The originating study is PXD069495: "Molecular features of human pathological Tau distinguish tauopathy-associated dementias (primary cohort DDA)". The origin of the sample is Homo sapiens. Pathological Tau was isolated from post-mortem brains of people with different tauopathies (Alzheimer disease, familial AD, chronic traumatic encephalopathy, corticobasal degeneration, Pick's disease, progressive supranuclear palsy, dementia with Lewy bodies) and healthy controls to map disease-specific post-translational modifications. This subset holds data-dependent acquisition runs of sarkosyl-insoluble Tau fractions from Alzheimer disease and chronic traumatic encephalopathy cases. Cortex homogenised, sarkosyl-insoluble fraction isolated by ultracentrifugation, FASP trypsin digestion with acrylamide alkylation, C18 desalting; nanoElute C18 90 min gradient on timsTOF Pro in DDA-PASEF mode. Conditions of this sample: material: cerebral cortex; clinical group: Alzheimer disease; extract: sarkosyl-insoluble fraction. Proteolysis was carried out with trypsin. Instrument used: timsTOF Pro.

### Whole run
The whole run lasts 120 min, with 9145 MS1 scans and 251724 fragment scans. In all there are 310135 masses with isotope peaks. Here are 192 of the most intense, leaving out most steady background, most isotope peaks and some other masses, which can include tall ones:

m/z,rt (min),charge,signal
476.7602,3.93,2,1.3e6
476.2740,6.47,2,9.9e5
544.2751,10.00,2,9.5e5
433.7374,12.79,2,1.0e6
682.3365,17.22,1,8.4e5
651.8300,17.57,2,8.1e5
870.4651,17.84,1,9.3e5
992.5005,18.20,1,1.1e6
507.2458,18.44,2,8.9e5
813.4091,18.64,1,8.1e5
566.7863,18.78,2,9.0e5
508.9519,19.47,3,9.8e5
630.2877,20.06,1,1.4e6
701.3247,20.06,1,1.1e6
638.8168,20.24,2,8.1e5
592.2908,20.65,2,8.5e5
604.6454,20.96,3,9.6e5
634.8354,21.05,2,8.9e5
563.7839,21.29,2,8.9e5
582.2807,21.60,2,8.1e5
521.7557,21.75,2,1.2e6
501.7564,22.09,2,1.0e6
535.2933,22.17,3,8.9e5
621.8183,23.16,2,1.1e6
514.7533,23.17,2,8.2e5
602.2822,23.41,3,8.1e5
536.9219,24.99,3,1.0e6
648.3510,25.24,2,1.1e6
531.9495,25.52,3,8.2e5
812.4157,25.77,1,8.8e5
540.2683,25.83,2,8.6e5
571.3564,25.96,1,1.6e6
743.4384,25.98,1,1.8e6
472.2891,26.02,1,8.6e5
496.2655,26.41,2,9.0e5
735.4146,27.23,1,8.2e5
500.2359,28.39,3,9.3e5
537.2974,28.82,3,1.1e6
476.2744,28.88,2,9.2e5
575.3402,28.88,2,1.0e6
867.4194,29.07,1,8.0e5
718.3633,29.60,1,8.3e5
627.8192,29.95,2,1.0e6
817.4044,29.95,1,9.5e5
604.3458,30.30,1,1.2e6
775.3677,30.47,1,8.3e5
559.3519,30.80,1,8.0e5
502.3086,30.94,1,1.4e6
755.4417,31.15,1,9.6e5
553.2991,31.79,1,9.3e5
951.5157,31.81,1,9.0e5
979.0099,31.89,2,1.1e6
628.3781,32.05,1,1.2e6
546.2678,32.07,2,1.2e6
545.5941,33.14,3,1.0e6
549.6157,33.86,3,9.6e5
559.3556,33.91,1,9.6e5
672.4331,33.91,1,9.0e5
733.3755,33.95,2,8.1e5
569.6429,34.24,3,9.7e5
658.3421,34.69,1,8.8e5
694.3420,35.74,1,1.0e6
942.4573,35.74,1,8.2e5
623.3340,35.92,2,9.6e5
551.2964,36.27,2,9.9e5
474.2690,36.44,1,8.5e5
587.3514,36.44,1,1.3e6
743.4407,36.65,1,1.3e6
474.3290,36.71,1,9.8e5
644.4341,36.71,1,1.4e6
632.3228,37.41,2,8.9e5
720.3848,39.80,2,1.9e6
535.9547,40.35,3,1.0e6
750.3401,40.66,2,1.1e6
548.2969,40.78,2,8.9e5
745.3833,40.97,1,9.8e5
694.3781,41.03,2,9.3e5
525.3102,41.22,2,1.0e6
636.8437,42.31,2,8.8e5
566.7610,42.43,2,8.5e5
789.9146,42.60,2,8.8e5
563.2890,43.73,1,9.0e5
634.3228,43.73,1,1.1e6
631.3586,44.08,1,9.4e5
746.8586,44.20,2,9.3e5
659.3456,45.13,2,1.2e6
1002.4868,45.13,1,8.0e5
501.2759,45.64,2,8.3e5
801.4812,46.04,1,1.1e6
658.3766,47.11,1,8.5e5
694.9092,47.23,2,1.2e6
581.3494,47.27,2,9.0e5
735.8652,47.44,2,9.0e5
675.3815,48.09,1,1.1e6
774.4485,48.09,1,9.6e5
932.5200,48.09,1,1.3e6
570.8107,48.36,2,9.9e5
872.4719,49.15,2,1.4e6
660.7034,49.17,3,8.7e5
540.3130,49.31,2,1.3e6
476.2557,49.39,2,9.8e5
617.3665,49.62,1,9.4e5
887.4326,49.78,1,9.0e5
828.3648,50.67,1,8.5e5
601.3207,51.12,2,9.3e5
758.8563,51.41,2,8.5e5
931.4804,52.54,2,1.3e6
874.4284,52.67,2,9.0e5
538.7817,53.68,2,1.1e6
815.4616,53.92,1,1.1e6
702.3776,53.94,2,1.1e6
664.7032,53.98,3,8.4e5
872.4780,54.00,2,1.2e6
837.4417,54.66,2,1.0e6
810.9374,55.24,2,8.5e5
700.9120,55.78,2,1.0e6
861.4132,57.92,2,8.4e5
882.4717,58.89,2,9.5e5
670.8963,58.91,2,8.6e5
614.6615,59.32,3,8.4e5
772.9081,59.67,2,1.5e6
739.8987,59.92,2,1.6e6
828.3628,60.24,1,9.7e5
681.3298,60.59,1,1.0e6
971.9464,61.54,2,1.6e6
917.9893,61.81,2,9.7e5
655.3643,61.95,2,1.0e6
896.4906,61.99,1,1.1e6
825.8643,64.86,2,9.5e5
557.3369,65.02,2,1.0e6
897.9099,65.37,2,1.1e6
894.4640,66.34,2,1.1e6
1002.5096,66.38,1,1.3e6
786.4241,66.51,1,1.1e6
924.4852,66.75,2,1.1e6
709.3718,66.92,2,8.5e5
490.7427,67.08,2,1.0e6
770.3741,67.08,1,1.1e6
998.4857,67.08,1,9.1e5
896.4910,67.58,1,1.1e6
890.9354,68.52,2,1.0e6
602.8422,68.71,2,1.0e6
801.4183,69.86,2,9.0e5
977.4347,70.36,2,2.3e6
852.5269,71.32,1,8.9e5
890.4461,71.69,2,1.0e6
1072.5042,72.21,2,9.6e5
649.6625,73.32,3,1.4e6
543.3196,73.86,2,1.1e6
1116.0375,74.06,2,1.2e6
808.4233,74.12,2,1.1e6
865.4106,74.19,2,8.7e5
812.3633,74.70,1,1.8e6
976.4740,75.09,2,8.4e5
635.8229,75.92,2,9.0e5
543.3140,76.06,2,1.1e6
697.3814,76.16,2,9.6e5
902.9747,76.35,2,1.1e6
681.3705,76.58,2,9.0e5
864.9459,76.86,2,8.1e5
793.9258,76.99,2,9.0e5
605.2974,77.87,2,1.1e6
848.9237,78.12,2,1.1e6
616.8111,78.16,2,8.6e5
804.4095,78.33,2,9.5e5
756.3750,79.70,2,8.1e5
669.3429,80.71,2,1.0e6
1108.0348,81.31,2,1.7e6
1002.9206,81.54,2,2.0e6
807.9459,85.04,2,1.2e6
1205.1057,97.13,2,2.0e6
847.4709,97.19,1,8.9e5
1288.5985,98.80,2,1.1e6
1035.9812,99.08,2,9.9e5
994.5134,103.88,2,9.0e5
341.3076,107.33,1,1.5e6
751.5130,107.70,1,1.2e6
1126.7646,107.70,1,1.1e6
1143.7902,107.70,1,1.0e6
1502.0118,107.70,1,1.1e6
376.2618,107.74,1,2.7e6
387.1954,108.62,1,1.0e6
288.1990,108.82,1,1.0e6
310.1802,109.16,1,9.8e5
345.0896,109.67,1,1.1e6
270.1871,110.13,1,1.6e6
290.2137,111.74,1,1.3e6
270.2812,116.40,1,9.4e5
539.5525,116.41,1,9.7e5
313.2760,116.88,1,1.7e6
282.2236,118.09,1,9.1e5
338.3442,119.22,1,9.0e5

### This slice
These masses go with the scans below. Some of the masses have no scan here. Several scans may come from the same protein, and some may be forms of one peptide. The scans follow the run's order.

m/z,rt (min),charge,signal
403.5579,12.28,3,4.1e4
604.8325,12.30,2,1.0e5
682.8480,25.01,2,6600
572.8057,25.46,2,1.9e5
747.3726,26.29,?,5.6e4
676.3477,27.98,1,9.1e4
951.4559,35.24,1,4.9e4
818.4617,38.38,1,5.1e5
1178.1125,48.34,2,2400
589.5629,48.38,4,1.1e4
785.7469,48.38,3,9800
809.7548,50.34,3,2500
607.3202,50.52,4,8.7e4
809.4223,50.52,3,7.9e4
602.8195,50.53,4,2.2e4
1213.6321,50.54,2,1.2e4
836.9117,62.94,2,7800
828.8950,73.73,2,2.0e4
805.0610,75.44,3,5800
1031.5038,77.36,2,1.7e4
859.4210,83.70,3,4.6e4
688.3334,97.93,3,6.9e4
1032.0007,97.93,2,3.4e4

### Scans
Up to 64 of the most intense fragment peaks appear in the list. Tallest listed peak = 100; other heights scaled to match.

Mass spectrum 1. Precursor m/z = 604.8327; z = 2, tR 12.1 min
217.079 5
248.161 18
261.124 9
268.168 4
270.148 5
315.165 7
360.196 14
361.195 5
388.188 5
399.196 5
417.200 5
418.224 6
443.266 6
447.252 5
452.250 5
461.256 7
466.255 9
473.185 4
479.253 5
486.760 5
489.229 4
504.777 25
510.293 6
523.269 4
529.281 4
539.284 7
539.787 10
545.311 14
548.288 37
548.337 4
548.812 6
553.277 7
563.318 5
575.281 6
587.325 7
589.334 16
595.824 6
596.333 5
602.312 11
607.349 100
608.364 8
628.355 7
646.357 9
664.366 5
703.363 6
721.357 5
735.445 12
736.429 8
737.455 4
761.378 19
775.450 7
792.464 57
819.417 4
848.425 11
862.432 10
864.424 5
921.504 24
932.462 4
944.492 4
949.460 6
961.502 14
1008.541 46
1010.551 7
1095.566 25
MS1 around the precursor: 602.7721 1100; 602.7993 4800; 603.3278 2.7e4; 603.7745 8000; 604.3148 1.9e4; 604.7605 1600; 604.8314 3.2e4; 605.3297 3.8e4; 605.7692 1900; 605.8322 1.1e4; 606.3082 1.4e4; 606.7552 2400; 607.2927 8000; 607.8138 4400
Assignments:
607.349	y5
792.464	y7
1008.541	y9
548.288	y10^2
1095.566	y10
504.777	y9^2
921.504	y8
248.161	y2
589.334	y5-H2O
961.502	b9
735.445	y6
602.312	b6
862.432	b8
261.124	int. PY
315.165	int. EGK
539.284	y10-H2O^2
461.256	y8^2
595.824	parent-H2O^2
510.293	y4
417.200	b4
452.250	y8-H2O^2
270.148	b3-H2O
523.269	b10-NH3^2
Rank 1: LSSEGKPYVTK
Estimated probability: 99%
Alternative assignments: nothing close
Protein: Spectrin alpha chain, non-erythrocytic 1 (SPTAN1, Q13813)

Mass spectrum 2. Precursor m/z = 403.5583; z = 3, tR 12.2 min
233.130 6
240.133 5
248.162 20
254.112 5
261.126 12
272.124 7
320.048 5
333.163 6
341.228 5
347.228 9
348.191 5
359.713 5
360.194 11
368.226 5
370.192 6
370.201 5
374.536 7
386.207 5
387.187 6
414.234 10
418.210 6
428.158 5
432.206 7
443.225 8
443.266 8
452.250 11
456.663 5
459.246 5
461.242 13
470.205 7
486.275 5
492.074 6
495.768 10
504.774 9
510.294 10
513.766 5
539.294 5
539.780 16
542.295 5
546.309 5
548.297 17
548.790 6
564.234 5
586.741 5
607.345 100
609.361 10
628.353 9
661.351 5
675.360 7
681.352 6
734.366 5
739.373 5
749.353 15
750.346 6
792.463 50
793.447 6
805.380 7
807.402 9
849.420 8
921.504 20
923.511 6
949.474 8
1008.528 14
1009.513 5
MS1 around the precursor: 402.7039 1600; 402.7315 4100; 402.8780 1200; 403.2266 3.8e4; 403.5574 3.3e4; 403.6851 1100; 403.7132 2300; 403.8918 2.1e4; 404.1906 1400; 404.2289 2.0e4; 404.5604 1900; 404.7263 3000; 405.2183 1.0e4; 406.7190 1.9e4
The same neutral mass as scan 1, at another charge and at about the same time. The peaks in common include scan 1's y2, y4, y5, y7, y8, y9, y9^2 and y10^2.
Assignments:
607.345	y5
792.463	y7
248.162	y2
921.504	y8
548.297	y10^2
539.780	y10-NH3^2
1008.528	y9
461.242	int. PYVT
261.126	int. PY
360.194	int. PYV
452.250	y8-H2O^2
510.294	y4
495.768	y9-H2O^2
347.228	y3
504.774	y9^2
681.352	b7-H2O
233.130	int. PY-CO
368.226	y6^2
359.713	y6-NH3^2
Rank 1: LSSEGKPYVTK
Estimated probability: 99%
Alternative assignments: nothing close
Protein: Spectrin alpha chain, non-erythrocytic 1 (SPTAN1, Q13813)

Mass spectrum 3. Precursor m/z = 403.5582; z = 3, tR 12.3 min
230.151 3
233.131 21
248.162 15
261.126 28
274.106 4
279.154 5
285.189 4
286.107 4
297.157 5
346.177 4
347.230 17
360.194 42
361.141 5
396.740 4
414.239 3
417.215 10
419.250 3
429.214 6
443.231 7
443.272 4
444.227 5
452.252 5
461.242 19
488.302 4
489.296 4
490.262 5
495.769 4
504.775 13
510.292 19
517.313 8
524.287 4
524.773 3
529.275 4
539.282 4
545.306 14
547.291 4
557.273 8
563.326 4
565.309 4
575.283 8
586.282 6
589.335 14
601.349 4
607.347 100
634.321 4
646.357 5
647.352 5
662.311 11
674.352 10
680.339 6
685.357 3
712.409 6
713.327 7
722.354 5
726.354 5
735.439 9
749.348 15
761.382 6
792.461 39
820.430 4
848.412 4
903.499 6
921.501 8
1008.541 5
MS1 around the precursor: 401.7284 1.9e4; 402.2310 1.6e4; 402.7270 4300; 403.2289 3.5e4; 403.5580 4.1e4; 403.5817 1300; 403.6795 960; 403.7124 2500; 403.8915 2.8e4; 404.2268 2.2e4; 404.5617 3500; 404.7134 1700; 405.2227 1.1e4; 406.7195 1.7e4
Same precursor as scan 2 and at about the same time. The peaks in common include that scan's y2, y3, y4, y5, y7, y8, y9 and y9^2.
Assignments:
607.347	y5
360.194	int. PYV
792.461	y7
261.126	int. PY
233.131	int. PY-CO
510.292	y4
461.242	int. PYVT
347.230	y3
248.162	y2
589.335	y5-H2O
504.775	y9^2
735.439	y6
921.501	y8
903.499	y8-H2O
452.252	y8-H2O^2
1008.541	y9
274.106	int. SEG
396.740	y7^2
539.282	y10-H2O^2
495.769	y9-H2O^2
230.151	y2-H2O
Rank 1: LSSEGKPYVTK
Estimated probability: 99%
Alternative assignments: nothing close
Protein: Spectrin alpha chain, non-erythrocytic 1 (SPTAN1, Q13813)

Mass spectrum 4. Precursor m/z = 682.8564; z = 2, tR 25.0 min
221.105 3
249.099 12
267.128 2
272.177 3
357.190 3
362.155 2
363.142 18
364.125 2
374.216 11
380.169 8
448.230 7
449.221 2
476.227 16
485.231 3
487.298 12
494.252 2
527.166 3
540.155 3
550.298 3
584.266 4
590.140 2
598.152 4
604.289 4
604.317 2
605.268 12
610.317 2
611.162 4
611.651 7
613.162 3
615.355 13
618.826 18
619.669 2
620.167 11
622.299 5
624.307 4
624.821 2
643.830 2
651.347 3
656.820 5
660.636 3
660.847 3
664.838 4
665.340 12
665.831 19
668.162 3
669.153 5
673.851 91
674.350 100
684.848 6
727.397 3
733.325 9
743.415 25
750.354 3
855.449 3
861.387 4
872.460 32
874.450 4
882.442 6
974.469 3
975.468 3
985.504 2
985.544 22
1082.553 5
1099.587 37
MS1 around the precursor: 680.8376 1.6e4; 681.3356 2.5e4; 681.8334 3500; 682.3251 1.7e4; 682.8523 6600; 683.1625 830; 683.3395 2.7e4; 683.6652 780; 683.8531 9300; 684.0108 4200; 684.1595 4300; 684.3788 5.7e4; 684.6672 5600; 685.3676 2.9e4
Assignments:
674.350	parent-NH3^2
673.851	parent-H2O^2
1099.587	y9
872.460	y7
743.415	y6
985.544	y8
363.142	b3-NH3
618.826	y10^2
476.227	b4-NH3
615.355	y5
487.298	y4
249.099	b2-NH3
605.268	b5-NH3
374.216	y3
733.325	b6-NH3
380.169	b3
622.299	b5
1082.553	y9-NH3
604.289	b5-H2O
861.387	b7-NH3
750.354	b6
550.298	y9^2
357.190	y3-NH3
975.468	b8-NH3+i
974.469	b8-NH3
362.155	b3-H2O
610.317	y10-NH3^2
Rank 1: QHNLEQQIQAR
Estimated probability: 99%
Alternative assignments: nothing close
Protein: Spectrin alpha chain, non-erythrocytic 1 (SPTAN1, Q13813)

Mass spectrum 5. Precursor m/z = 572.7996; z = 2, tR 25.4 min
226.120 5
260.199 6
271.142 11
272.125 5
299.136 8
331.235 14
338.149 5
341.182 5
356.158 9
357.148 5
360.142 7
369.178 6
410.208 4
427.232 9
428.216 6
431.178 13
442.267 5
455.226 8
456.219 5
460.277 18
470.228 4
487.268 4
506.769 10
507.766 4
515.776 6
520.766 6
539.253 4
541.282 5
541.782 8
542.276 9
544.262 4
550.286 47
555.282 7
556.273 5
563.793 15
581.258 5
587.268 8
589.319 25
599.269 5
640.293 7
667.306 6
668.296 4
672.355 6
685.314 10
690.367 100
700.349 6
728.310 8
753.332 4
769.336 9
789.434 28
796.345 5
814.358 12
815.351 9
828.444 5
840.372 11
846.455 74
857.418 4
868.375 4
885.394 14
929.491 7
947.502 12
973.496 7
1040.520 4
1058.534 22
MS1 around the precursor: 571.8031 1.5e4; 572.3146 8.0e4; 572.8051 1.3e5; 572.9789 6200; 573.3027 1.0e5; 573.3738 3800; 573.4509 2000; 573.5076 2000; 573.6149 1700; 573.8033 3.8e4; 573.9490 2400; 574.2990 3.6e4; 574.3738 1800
Assignments:
690.367	y6
846.455	y8
789.434	y7
589.319	y5
460.277	y4
563.793	parent-H2O^2
331.235	y3
885.394	b9
431.178	int. TEEA
947.502	y9
814.358	b8
271.142	a3
506.769	y10-H2O^2
685.314	b7
427.232	a5
356.158	b4
455.226	b5
299.136	b3
929.491	y9-H2O
360.142	int. TEE
260.199	y2
672.355	y6-H2O
667.306	b7-H2O
515.776	y10^2
338.149	b4-H2O
828.444	y8-H2O
442.267	y4-H2O
341.182	int. T[Dehydrated]TGV
556.273	b6
796.345	b8-H2O
868.375	b9-NH3
539.253	b6-NH3
668.296	b7-NH3
Rank 1: NT[Dehydrated]TGVTEEALK
Estimated probability: 75%
Alternative assignments: NTT[Dehydrated]GVTEEALK (prob. 15%)
Protein: Spectrin alpha chain, non-erythrocytic 1 (SPTAN1, Q13813)

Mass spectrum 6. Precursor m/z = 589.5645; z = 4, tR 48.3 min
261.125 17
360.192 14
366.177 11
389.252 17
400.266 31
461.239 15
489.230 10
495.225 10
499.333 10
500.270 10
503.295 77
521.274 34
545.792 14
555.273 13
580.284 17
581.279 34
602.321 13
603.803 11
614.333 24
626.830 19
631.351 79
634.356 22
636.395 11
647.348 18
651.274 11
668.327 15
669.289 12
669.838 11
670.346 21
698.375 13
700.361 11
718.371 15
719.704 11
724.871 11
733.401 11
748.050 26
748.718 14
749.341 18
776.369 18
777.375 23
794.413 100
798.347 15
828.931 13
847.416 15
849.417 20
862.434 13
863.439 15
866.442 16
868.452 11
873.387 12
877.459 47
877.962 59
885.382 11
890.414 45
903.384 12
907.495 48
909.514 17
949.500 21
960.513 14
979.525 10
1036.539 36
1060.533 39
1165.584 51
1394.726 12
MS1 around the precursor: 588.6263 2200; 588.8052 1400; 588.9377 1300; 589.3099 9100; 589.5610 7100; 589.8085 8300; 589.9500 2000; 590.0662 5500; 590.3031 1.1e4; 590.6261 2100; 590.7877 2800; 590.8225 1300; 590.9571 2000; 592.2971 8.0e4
Compared with scan 1, the neutral mass is about 1146.58 Da heavier. Recurring here: that scan's b6 and b8. Shifted by that mass: scan 1's y2 to 1394.726 (y11 here).
Assignments:
794.413	y6
631.351	y5
503.295	y4
877.962	y14^2+i
1165.584	y9
907.495	y7
877.459	y14^2
1036.539	y8
521.274	b14^3
748.050	y19^3
614.333	y5-NH3
777.375	y6-NH3
647.348	y10^2
261.125	int. PY
389.252	y3
461.239	int. PYVT
360.192	int. PYV
862.434	b8
602.321	b6
828.931	y13^2
1394.726	y11
724.871	b13^2
868.452	y14-H2O^2
500.270	int. KEEL
Rank 1: LSSEGKPYVTKEELYQNLTR
Estimated probability: 99%
Alternative assignments: nothing close
Protein: Spectrin alpha chain, non-erythrocytic 1 (SPTAN1, Q13813)

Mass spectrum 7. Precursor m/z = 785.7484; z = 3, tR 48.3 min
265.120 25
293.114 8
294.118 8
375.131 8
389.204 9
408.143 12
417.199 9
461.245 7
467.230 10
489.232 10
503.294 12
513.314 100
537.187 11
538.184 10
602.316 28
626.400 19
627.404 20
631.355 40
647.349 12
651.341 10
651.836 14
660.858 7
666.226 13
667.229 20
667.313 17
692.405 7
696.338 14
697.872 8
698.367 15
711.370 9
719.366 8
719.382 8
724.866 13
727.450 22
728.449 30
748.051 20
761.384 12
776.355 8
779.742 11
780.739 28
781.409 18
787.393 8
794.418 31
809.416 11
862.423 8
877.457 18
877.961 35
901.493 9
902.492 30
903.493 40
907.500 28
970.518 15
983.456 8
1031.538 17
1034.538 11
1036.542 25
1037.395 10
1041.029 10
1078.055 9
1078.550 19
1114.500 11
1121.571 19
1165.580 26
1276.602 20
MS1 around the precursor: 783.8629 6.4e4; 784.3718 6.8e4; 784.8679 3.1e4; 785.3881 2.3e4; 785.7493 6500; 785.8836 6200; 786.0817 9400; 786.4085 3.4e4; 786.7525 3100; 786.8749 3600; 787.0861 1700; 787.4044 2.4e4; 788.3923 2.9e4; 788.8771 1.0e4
Same neutral mass as scan 6, at another charge and at about the same time. The peaks in common include scan 6's y5, y6, y7, y8, y9, y10^2, y14^2 and y19^3.
Assignments:
631.355	y5
877.961	y14^2+i
794.418	y6
907.500	y7
602.316	b6
1165.580	y9
1036.542	y8
748.051	y19^3
1121.571	y19^2
1078.550	y18^2+i
781.409	b14^2
877.457	y14^2
1031.538	b18-H2O^2
651.836	b12-NH3^2
724.866	b13^2
647.349	y10^2
503.294	y4
779.742	parent-H2O^3
1034.538	y17^2
651.341	b12-H2O^2
1078.055	y18^2
417.199	b4
389.204	y6-NH3^2
862.423	b8
697.872	y11^2
Rank 1: LSSEGKPYVTKEELYQNLTR
Estimated probability: 99%
Alternative assignments: nothing close
Protein: Spectrin alpha chain, non-erythrocytic 1 (SPTAN1, Q13813)

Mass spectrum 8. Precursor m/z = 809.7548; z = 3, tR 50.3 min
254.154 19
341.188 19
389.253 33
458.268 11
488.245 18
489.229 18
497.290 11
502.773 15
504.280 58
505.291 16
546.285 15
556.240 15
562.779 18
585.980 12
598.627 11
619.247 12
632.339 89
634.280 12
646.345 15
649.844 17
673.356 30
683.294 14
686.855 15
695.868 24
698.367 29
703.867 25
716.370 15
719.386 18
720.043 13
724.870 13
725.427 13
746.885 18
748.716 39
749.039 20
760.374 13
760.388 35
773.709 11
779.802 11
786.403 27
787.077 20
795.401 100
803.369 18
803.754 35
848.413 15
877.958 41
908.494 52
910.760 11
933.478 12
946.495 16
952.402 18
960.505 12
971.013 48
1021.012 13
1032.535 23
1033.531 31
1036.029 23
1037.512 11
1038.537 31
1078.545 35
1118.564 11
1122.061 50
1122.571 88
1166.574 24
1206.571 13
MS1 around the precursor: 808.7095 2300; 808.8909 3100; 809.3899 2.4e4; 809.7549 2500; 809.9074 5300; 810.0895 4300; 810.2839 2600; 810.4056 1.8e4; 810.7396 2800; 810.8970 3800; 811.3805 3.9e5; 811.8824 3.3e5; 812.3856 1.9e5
Assignments:
795.401	y6
632.339	y5
1122.571	y19^2+i
504.280	y4
908.494	y7
1122.061	y19^2
877.958	y14^2
1078.545	y18^2
760.388	b14^2
803.754	parent-H2O^3
389.253	y3
673.356	b7
698.367	y11^2
695.868	b13^2
1166.574	y9
1032.535	b10
254.154	b3-H2O
341.188	b4-H2O
686.855	b13-H2O^2
933.478	b9
1118.564	b20-NH3^2
Rank 1: ALSSEGKPYVTKEELYQN[Deamidated]LTR
Estimated probability: 98%
Alternative assignments: nothing close
Protein: Spectrin alpha chain, non-erythrocytic 1 (SPTAN1, Q13813)

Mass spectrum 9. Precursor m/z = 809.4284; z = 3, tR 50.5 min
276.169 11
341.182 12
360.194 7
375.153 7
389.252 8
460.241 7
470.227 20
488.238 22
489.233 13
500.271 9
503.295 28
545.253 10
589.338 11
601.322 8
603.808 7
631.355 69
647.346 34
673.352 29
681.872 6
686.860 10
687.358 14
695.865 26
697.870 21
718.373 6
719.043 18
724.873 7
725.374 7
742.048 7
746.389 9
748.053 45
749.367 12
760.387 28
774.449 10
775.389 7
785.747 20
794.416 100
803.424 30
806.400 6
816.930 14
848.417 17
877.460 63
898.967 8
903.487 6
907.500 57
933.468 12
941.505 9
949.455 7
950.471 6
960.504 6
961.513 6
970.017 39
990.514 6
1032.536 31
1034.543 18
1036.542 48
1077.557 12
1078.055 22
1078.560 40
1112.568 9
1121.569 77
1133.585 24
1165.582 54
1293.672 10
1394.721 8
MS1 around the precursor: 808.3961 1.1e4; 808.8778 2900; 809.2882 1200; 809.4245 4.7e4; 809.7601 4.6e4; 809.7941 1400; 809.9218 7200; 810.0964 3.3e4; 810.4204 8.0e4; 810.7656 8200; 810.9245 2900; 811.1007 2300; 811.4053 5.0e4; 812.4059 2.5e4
Compared with scan 8, this peptide measures about 0.98 Da lighter. Recurring here: that scan's b7, b9, b10, b13^2, b14^2 and y3. Moved by the same mass: that scan's y4 to 503.295, y5 to 631.355, y6 to 794.416, y7 to 907.500, y9 to 1165.582.
Assignments:
794.416	y6
1121.569	y19^2
631.355	y5
877.460	y14^2
907.500	y7
1165.582	y9
1036.542	y8
748.053	y19^3
1078.560	y18^2+i
970.017	y16^2
647.346	y10^2
1032.536	b10
803.424	parent-H2O^3
673.352	b7
503.295	y4
760.387	b14^2
695.865	b13^2
1133.585	b11
488.238	b5
1078.055	y18^2
697.870	y11^2
785.747	y20^3
470.227	b5-H2O
1034.543	y17^2
719.043	y18^3
687.358	b13-NH3^2
816.930	b15^2
933.468	b9
341.182	b4-H2O
589.338	int. PYVTK
276.169	y2
686.860	b13-H2O^2
1293.672	y10
545.253	b6
1112.568	y19-H2O^2
941.505	y15^2
500.271	int. KEEL
1394.721	y11
389.252	y3
460.241	a5
360.194	int. PYV
961.513	y16-NH3^2
718.373	int. PYVTKE
Rank 1: ALSSEGKPYVTKEELYQNLTR
Estimated probability: 99%
Alternative assignments: nothing close
Protein: Spectrin alpha chain, non-erythrocytic 1 (SPTAN1, Q13813)

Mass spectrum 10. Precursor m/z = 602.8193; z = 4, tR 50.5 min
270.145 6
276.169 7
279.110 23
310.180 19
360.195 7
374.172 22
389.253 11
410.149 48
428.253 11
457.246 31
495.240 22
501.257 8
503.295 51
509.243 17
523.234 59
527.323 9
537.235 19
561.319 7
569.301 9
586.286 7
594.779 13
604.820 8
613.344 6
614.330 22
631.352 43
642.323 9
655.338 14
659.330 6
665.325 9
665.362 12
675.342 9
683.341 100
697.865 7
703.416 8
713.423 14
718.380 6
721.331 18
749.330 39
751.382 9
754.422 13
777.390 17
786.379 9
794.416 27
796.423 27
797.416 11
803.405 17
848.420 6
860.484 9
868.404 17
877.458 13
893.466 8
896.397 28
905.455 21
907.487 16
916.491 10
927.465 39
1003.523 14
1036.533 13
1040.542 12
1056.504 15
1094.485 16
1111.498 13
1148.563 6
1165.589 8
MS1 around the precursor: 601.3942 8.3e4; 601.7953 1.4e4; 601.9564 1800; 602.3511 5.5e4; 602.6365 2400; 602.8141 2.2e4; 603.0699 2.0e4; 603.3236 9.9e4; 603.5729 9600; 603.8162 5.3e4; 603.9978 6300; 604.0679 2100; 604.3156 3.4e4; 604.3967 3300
Assignments:
503.295	y4
631.352	y5
794.416	y6
614.330	y5-NH3
509.243	b6-H2O
777.390	y6-NH3
907.487	y7
655.338	b7
877.458	y14^2
1036.533	y8
389.253	y3
751.382	b14^2
501.257	b14^3
1165.589	y9
360.195	int. PYV
276.169	y2
697.865	y11^2
1148.563	y9-NH3
613.344	y5-H2O
270.145	int. LS[Dehydrated]S
718.380	int. PYVTKE
Rank 1: ALS[Dehydrated]SEGKPYVTKEELYQNLTR
Estimated probability: 30%
Alternative assignments: ALSS[Dehydrated]EGKPYVTKEELYQNLTR (prob. 30%); ALSSE[Dehydrated]GKPYVTKEELYQNLTR (prob. 20%)
Protein: Spectrin alpha chain, non-erythrocytic 1 (SPTAN1, Q13813)

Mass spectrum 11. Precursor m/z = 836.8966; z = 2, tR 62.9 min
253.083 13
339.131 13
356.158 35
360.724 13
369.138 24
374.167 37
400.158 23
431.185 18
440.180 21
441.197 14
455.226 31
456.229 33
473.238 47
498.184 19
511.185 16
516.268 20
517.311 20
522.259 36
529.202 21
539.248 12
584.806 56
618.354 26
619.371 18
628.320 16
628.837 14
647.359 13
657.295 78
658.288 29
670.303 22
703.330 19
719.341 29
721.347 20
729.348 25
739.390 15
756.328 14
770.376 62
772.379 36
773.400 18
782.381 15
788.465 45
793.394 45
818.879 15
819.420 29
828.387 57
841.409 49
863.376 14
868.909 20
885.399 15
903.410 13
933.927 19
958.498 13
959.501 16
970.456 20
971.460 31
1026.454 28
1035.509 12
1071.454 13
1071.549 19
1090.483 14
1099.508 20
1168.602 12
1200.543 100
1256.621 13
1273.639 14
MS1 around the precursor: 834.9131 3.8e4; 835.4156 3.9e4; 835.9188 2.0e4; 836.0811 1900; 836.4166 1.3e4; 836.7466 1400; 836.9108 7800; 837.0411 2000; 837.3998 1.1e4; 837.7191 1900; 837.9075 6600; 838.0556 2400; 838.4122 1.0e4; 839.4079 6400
Assignments:
1200.543	y10
657.295	y5
770.376	y6
828.387	parent-NH3^2
841.409	y7
473.238	b5
374.167	b4
356.158	b4-H2O
455.226	b5-H2O
729.348	y13^2
400.158	y3
670.303	y12-NH3^2
529.202	y4
1099.508	y9
970.456	y8
703.330	b7
511.185	y4-H2O
628.320	b12-H2O^2
885.399	b9-H2O
1273.639	b12
903.410	b9
253.083	y2
1256.621	b12-NH3
1035.509	y9-CH4SO
Rank 1: NTTGVTEEALKEFSM[Oxidation]
Estimated probability: 99%
Alternative assignments: nothing close
Protein: Spectrin alpha chain, non-erythrocytic 1 (SPTAN1, Q13813)

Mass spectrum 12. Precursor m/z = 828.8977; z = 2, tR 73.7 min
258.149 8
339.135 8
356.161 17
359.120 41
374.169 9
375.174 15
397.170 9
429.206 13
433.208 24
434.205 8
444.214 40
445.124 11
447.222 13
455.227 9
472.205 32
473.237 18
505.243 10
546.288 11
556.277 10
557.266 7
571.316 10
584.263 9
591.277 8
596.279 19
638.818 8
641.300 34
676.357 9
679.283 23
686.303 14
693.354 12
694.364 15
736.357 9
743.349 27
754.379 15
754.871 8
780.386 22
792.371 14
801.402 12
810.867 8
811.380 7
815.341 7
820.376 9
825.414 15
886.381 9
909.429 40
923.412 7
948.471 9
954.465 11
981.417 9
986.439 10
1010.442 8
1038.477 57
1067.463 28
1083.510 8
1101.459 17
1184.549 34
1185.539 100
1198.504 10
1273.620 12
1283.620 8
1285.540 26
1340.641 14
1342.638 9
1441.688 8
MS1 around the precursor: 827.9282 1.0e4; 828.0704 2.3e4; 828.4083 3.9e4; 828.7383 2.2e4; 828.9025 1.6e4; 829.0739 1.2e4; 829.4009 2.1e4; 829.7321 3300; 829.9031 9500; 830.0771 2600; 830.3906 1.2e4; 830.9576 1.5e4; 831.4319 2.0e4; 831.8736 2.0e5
Relative to scan 11, this peptide measures about 16.00 Da lighter. Shared peaks include that scan's b4, b5 and b12. Shifted by that mass: scan 11's y5 to 641.300, y6 to 754.379, y7 to 825.414, y8 to 954.465, y9 to 1083.510.
Assignments:
641.300	y5
1184.549	y10
473.237	b5
356.161	b4-H2O
825.414	y7
754.379	y6
686.303	b7-NH3
1340.641	y12
1273.620	b12
954.465	y8
556.277	b6-H2O
584.263	y10-NH3^2
736.357	y6-H2O
886.381	b9-NH3
374.169	b4
455.227	b5-H2O
820.376	parent-NH3^2
1083.510	y9
1283.620	y11
1441.688	y13
815.341	b8-NH3
557.266	b6-NH3
Rank 1: NTTGVTEEALKEFSM
Estimated probability: 99%
Alternative assignments: nothing close
Protein: Spectrin alpha chain, non-erythrocytic 1 (SPTAN1, Q13813)

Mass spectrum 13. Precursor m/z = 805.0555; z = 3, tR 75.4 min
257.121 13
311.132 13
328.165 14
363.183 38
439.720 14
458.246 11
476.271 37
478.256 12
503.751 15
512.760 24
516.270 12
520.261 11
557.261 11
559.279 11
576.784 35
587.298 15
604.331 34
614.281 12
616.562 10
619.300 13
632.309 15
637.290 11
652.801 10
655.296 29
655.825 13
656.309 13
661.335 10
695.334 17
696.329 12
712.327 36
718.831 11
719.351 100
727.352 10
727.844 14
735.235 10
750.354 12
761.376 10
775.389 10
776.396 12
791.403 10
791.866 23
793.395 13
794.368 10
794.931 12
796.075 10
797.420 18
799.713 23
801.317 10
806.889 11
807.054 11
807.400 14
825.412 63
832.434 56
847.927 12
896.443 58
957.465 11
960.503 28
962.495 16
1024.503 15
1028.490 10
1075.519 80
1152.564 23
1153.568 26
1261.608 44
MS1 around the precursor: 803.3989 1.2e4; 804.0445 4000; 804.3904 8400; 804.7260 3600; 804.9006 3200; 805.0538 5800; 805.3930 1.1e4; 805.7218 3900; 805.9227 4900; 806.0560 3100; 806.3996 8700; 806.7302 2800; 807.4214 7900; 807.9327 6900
Assignments:
719.351	y6
1075.519	y9
825.412	b8
896.443	b9
832.434	y7
1261.608	y10
363.183	y3
476.271	y4
712.327	b7
576.784	b11^2
604.331	y5
655.296	b6
960.503	y8
1153.568	b11+i
512.760	b10^2
1152.564	b11
797.420	a8
695.334	y11^2
503.751	b10-H2O^2
1024.503	b10
587.298	y5-NH3
328.165	int. AQQ
439.720	b9-H2O^2
807.400	b8-H2O
847.927	b15^2
750.354	y12-H2O^2
637.290	b6-H2O
718.831	b13-NH3^2
727.352	b13^2
Rank 1: TEHSTVGLAQQWDQLDQLGMR
Estimated probability: 99%
Alternative assignments: nothing close
Protein: Spectrin alpha chain, non-erythrocytic 1 (SPTAN1, Q13813)

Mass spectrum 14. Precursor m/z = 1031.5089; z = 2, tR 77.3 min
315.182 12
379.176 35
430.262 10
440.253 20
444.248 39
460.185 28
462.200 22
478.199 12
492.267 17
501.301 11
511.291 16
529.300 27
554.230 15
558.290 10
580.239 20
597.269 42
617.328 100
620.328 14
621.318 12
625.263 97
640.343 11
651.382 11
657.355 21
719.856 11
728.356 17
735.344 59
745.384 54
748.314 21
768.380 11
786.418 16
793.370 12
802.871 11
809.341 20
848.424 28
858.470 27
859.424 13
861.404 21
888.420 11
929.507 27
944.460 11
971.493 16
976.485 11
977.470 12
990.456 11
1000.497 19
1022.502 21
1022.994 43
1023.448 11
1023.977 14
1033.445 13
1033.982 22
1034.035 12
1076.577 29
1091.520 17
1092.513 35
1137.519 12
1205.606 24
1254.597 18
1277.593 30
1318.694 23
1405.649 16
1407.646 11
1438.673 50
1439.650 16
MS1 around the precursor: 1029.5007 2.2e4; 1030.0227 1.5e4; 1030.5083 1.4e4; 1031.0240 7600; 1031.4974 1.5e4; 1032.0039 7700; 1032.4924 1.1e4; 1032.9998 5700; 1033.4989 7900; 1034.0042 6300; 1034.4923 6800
Assignments:
735.344	y6
1022.994	parent-NH3^2
379.176	y3
1277.593	y10
848.424	y7
529.300	b6
1022.502	parent-H2O^2
657.355	b7
440.253	b5-H2O
1091.520	y9
492.267	y4
511.291	b6-H2O
971.493	b9
1405.649	y11
620.328	y5
859.424	y14^2
802.871	y13^2
501.301	a6
768.380	b8-NH3
976.485	y8
Rank 1: STVGLAQQWDQLDQLGM[Oxidation]R
Estimated probability: 99%
Alternative assignments: nothing close
Protein: Spectrin alpha chain, non-erythrocytic 1 (SPTAN1, Q13813)

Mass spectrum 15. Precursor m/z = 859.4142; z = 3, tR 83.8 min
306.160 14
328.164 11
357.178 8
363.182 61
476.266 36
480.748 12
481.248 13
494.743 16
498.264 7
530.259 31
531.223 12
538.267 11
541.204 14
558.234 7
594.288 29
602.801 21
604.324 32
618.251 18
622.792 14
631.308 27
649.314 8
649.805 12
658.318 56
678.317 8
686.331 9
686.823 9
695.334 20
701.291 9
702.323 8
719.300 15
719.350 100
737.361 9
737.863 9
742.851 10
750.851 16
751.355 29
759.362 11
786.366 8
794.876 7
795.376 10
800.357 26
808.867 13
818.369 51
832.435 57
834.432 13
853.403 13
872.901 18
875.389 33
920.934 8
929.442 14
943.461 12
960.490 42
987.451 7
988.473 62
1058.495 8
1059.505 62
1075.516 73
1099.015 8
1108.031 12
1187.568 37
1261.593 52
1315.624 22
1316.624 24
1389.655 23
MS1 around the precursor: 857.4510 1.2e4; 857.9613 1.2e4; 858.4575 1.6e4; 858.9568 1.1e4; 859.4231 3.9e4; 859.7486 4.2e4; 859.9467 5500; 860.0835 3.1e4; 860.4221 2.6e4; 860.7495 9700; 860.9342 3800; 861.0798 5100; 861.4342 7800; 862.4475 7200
Compared with scan 13, the neutral mass is about 163.08 Da heavier. Recurring here: scan 13's y4, y5, y6, y7, y8, y9, y10 and y11^2. Shifted by that mass: that scan's b6 to 818.369 (b7 here), b7 to 875.389 (b8 here), b8 to 988.473 (b9 here), b9 to 1059.505 (b10 here), b10 to 1187.568 (b11 here).
Assignments:
719.350	y6
1075.516	y9
988.473	b9
1059.505	b10
363.182	y3
832.435	y7
658.318	b12^2
1261.593	y10
818.369	b7
960.490	y8
1187.568	b11
476.266	y4
875.389	b8
604.324	y5
530.259	b10^2
594.288	b11^2
751.355	b13^2
631.308	y10^2
800.357	b7-H2O
1316.624	b12+i
1389.655	y11
1315.624	b12
695.334	y11^2
872.901	b15^2
618.251	b5
750.851	y12-NH3^2
494.743	b9^2
719.300	b6
622.792	y10-NH3^2
929.442	b16^2
306.160	y2
481.248	y8^2+i
853.403	parent-H2O^3
808.867	b14^2
649.805	b12-NH3^2
943.461	y8-NH3
480.748	y8^2
531.223	b4
328.164	int. AQQ
538.267	y9^2
759.362	y12^2
742.851	b13-NH3^2
795.376	y13^2+i
686.331	y11-H2O^2
686.823	y11-NH3^2
701.291	b6-H2O
920.934	b16-NH3^2
1058.495	y9-NH3
649.314	b12-H2O^2
702.323	y6-NH3
357.178	int. DQL
786.366	y13-NH3^2
1099.015	b19-NH3^2
794.876	y13^2
558.234	int. QQWD
Rank 1: YTEHSTVGLAQQWDQLDQLGMR
Estimated probability: 99%
Alternative assignments: nothing close
Protein: Spectrin alpha chain, non-erythrocytic 1 (SPTAN1, Q13813)

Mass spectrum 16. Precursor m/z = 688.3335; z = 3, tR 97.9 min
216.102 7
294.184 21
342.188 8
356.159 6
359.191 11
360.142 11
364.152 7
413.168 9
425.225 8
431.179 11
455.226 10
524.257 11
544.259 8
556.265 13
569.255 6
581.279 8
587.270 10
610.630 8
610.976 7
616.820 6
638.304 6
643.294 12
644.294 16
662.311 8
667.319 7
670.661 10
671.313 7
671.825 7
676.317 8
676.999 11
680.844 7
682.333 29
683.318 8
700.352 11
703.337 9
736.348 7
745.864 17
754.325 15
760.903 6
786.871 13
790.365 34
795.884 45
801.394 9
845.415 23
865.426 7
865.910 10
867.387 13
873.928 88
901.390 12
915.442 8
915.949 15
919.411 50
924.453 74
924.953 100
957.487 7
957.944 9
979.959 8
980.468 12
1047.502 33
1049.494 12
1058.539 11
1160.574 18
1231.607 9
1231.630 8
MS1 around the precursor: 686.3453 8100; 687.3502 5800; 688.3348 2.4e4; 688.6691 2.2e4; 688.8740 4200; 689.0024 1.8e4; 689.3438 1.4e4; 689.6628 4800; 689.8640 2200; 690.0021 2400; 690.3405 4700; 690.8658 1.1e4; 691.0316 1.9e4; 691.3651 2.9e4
Compared with scan 12, the neutral mass is about 406.20 Da heavier. Shifted by that mass: that scan's y5 to 1047.502 (y8 here), y6 to 1160.574 (y9 here), y7 to 1231.630 (y10 here).
Assignments:
924.953	y16^2+i
873.928	y15^2
924.453	y16^2
919.411	y7
795.884	y13^2
790.365	y6
1047.502	y8
682.333	parent-H2O^3
845.415	y14^2
294.184	y2
1160.574	y9
745.864	b14-NH3^2
915.949	y16-NH3^2
556.265	y4
786.871	y13-H2O^2
643.294	y5
901.390	y7-H2O
431.179	int. TEEA
524.257	y8^2
360.142	int. TEE
359.191	int. TTGV
455.226	b5-H2O
703.337	b7
915.442	y16-H2O^2
425.225	y3
1231.630	y10
364.152	int. EFS
865.426	y15-NH3^2
680.844	y11^2
671.825	y11-H2O^2
736.348	y12-H2O^2
216.102	b2
356.159	b4-H2O
Rank 1: NTTGVTEEALKEFSMMFK
Estimated probability: 99%
Alternative assignments: nothing close
Protein: Spectrin alpha chain, non-erythrocytic 1 (SPTAN1, Q13813)

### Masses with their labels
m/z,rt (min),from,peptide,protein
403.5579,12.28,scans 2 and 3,LSSEGKPYVTK,SPTAN1
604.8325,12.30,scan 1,LSSEGKPYVTK,SPTAN1
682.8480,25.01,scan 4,QHNLEQQIQAR,SPTAN1
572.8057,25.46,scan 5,NT[Dehydrated]TGVTEEALK (site uncertain),SPTAN1
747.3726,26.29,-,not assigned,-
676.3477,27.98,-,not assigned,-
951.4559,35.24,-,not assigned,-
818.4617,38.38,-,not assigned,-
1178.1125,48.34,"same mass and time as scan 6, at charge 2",LSSEGKPYVTKEELYQNLTR,SPTAN1
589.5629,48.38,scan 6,LSSEGKPYVTKEELYQNLTR,SPTAN1
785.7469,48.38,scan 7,LSSEGKPYVTKEELYQNLTR,SPTAN1
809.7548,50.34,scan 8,ALSSEGKPYVTKEELYQN[Deamidated]LTR,SPTAN1
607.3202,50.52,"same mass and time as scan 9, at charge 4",ALSSEGKPYVTKEELYQNLTR,SPTAN1
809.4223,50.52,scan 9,ALSSEGKPYVTKEELYQNLTR,SPTAN1
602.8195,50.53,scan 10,ALS[Dehydrated]SEGKPYVTKEELYQNLTR (site uncertain),SPTAN1
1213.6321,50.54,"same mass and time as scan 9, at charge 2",ALSSEGKPYVTKEELYQNLTR,SPTAN1
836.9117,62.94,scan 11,NTTGVTEEALKEFSM[Oxidation],SPTAN1
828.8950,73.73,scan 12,NTTGVTEEALKEFSM,SPTAN1
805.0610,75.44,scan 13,TEHSTVGLAQQWDQLDQLGMR,SPTAN1
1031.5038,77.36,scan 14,STVGLAQQWDQLDQLGM[Oxidation]R,SPTAN1
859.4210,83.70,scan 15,YTEHSTVGLAQQWDQLDQLGMR,SPTAN1
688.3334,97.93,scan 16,NTTGVTEEALKEFSMMFK,SPTAN1
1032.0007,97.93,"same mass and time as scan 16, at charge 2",NTTGVTEEALKEFSMMFK,SPTAN1

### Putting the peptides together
- Scans 1, 2, 3, 4, 5, 6, 7, 8, 9, 10, 11, 12, 13, 14, 15 and 16: 10 peptides of Spectrin alpha chain, non-erythrocytic 1 (SPTAN1, Q13813). These scans cover residues 2282-2303, 2305-2333 and 2415-2435 of its 2472 residues.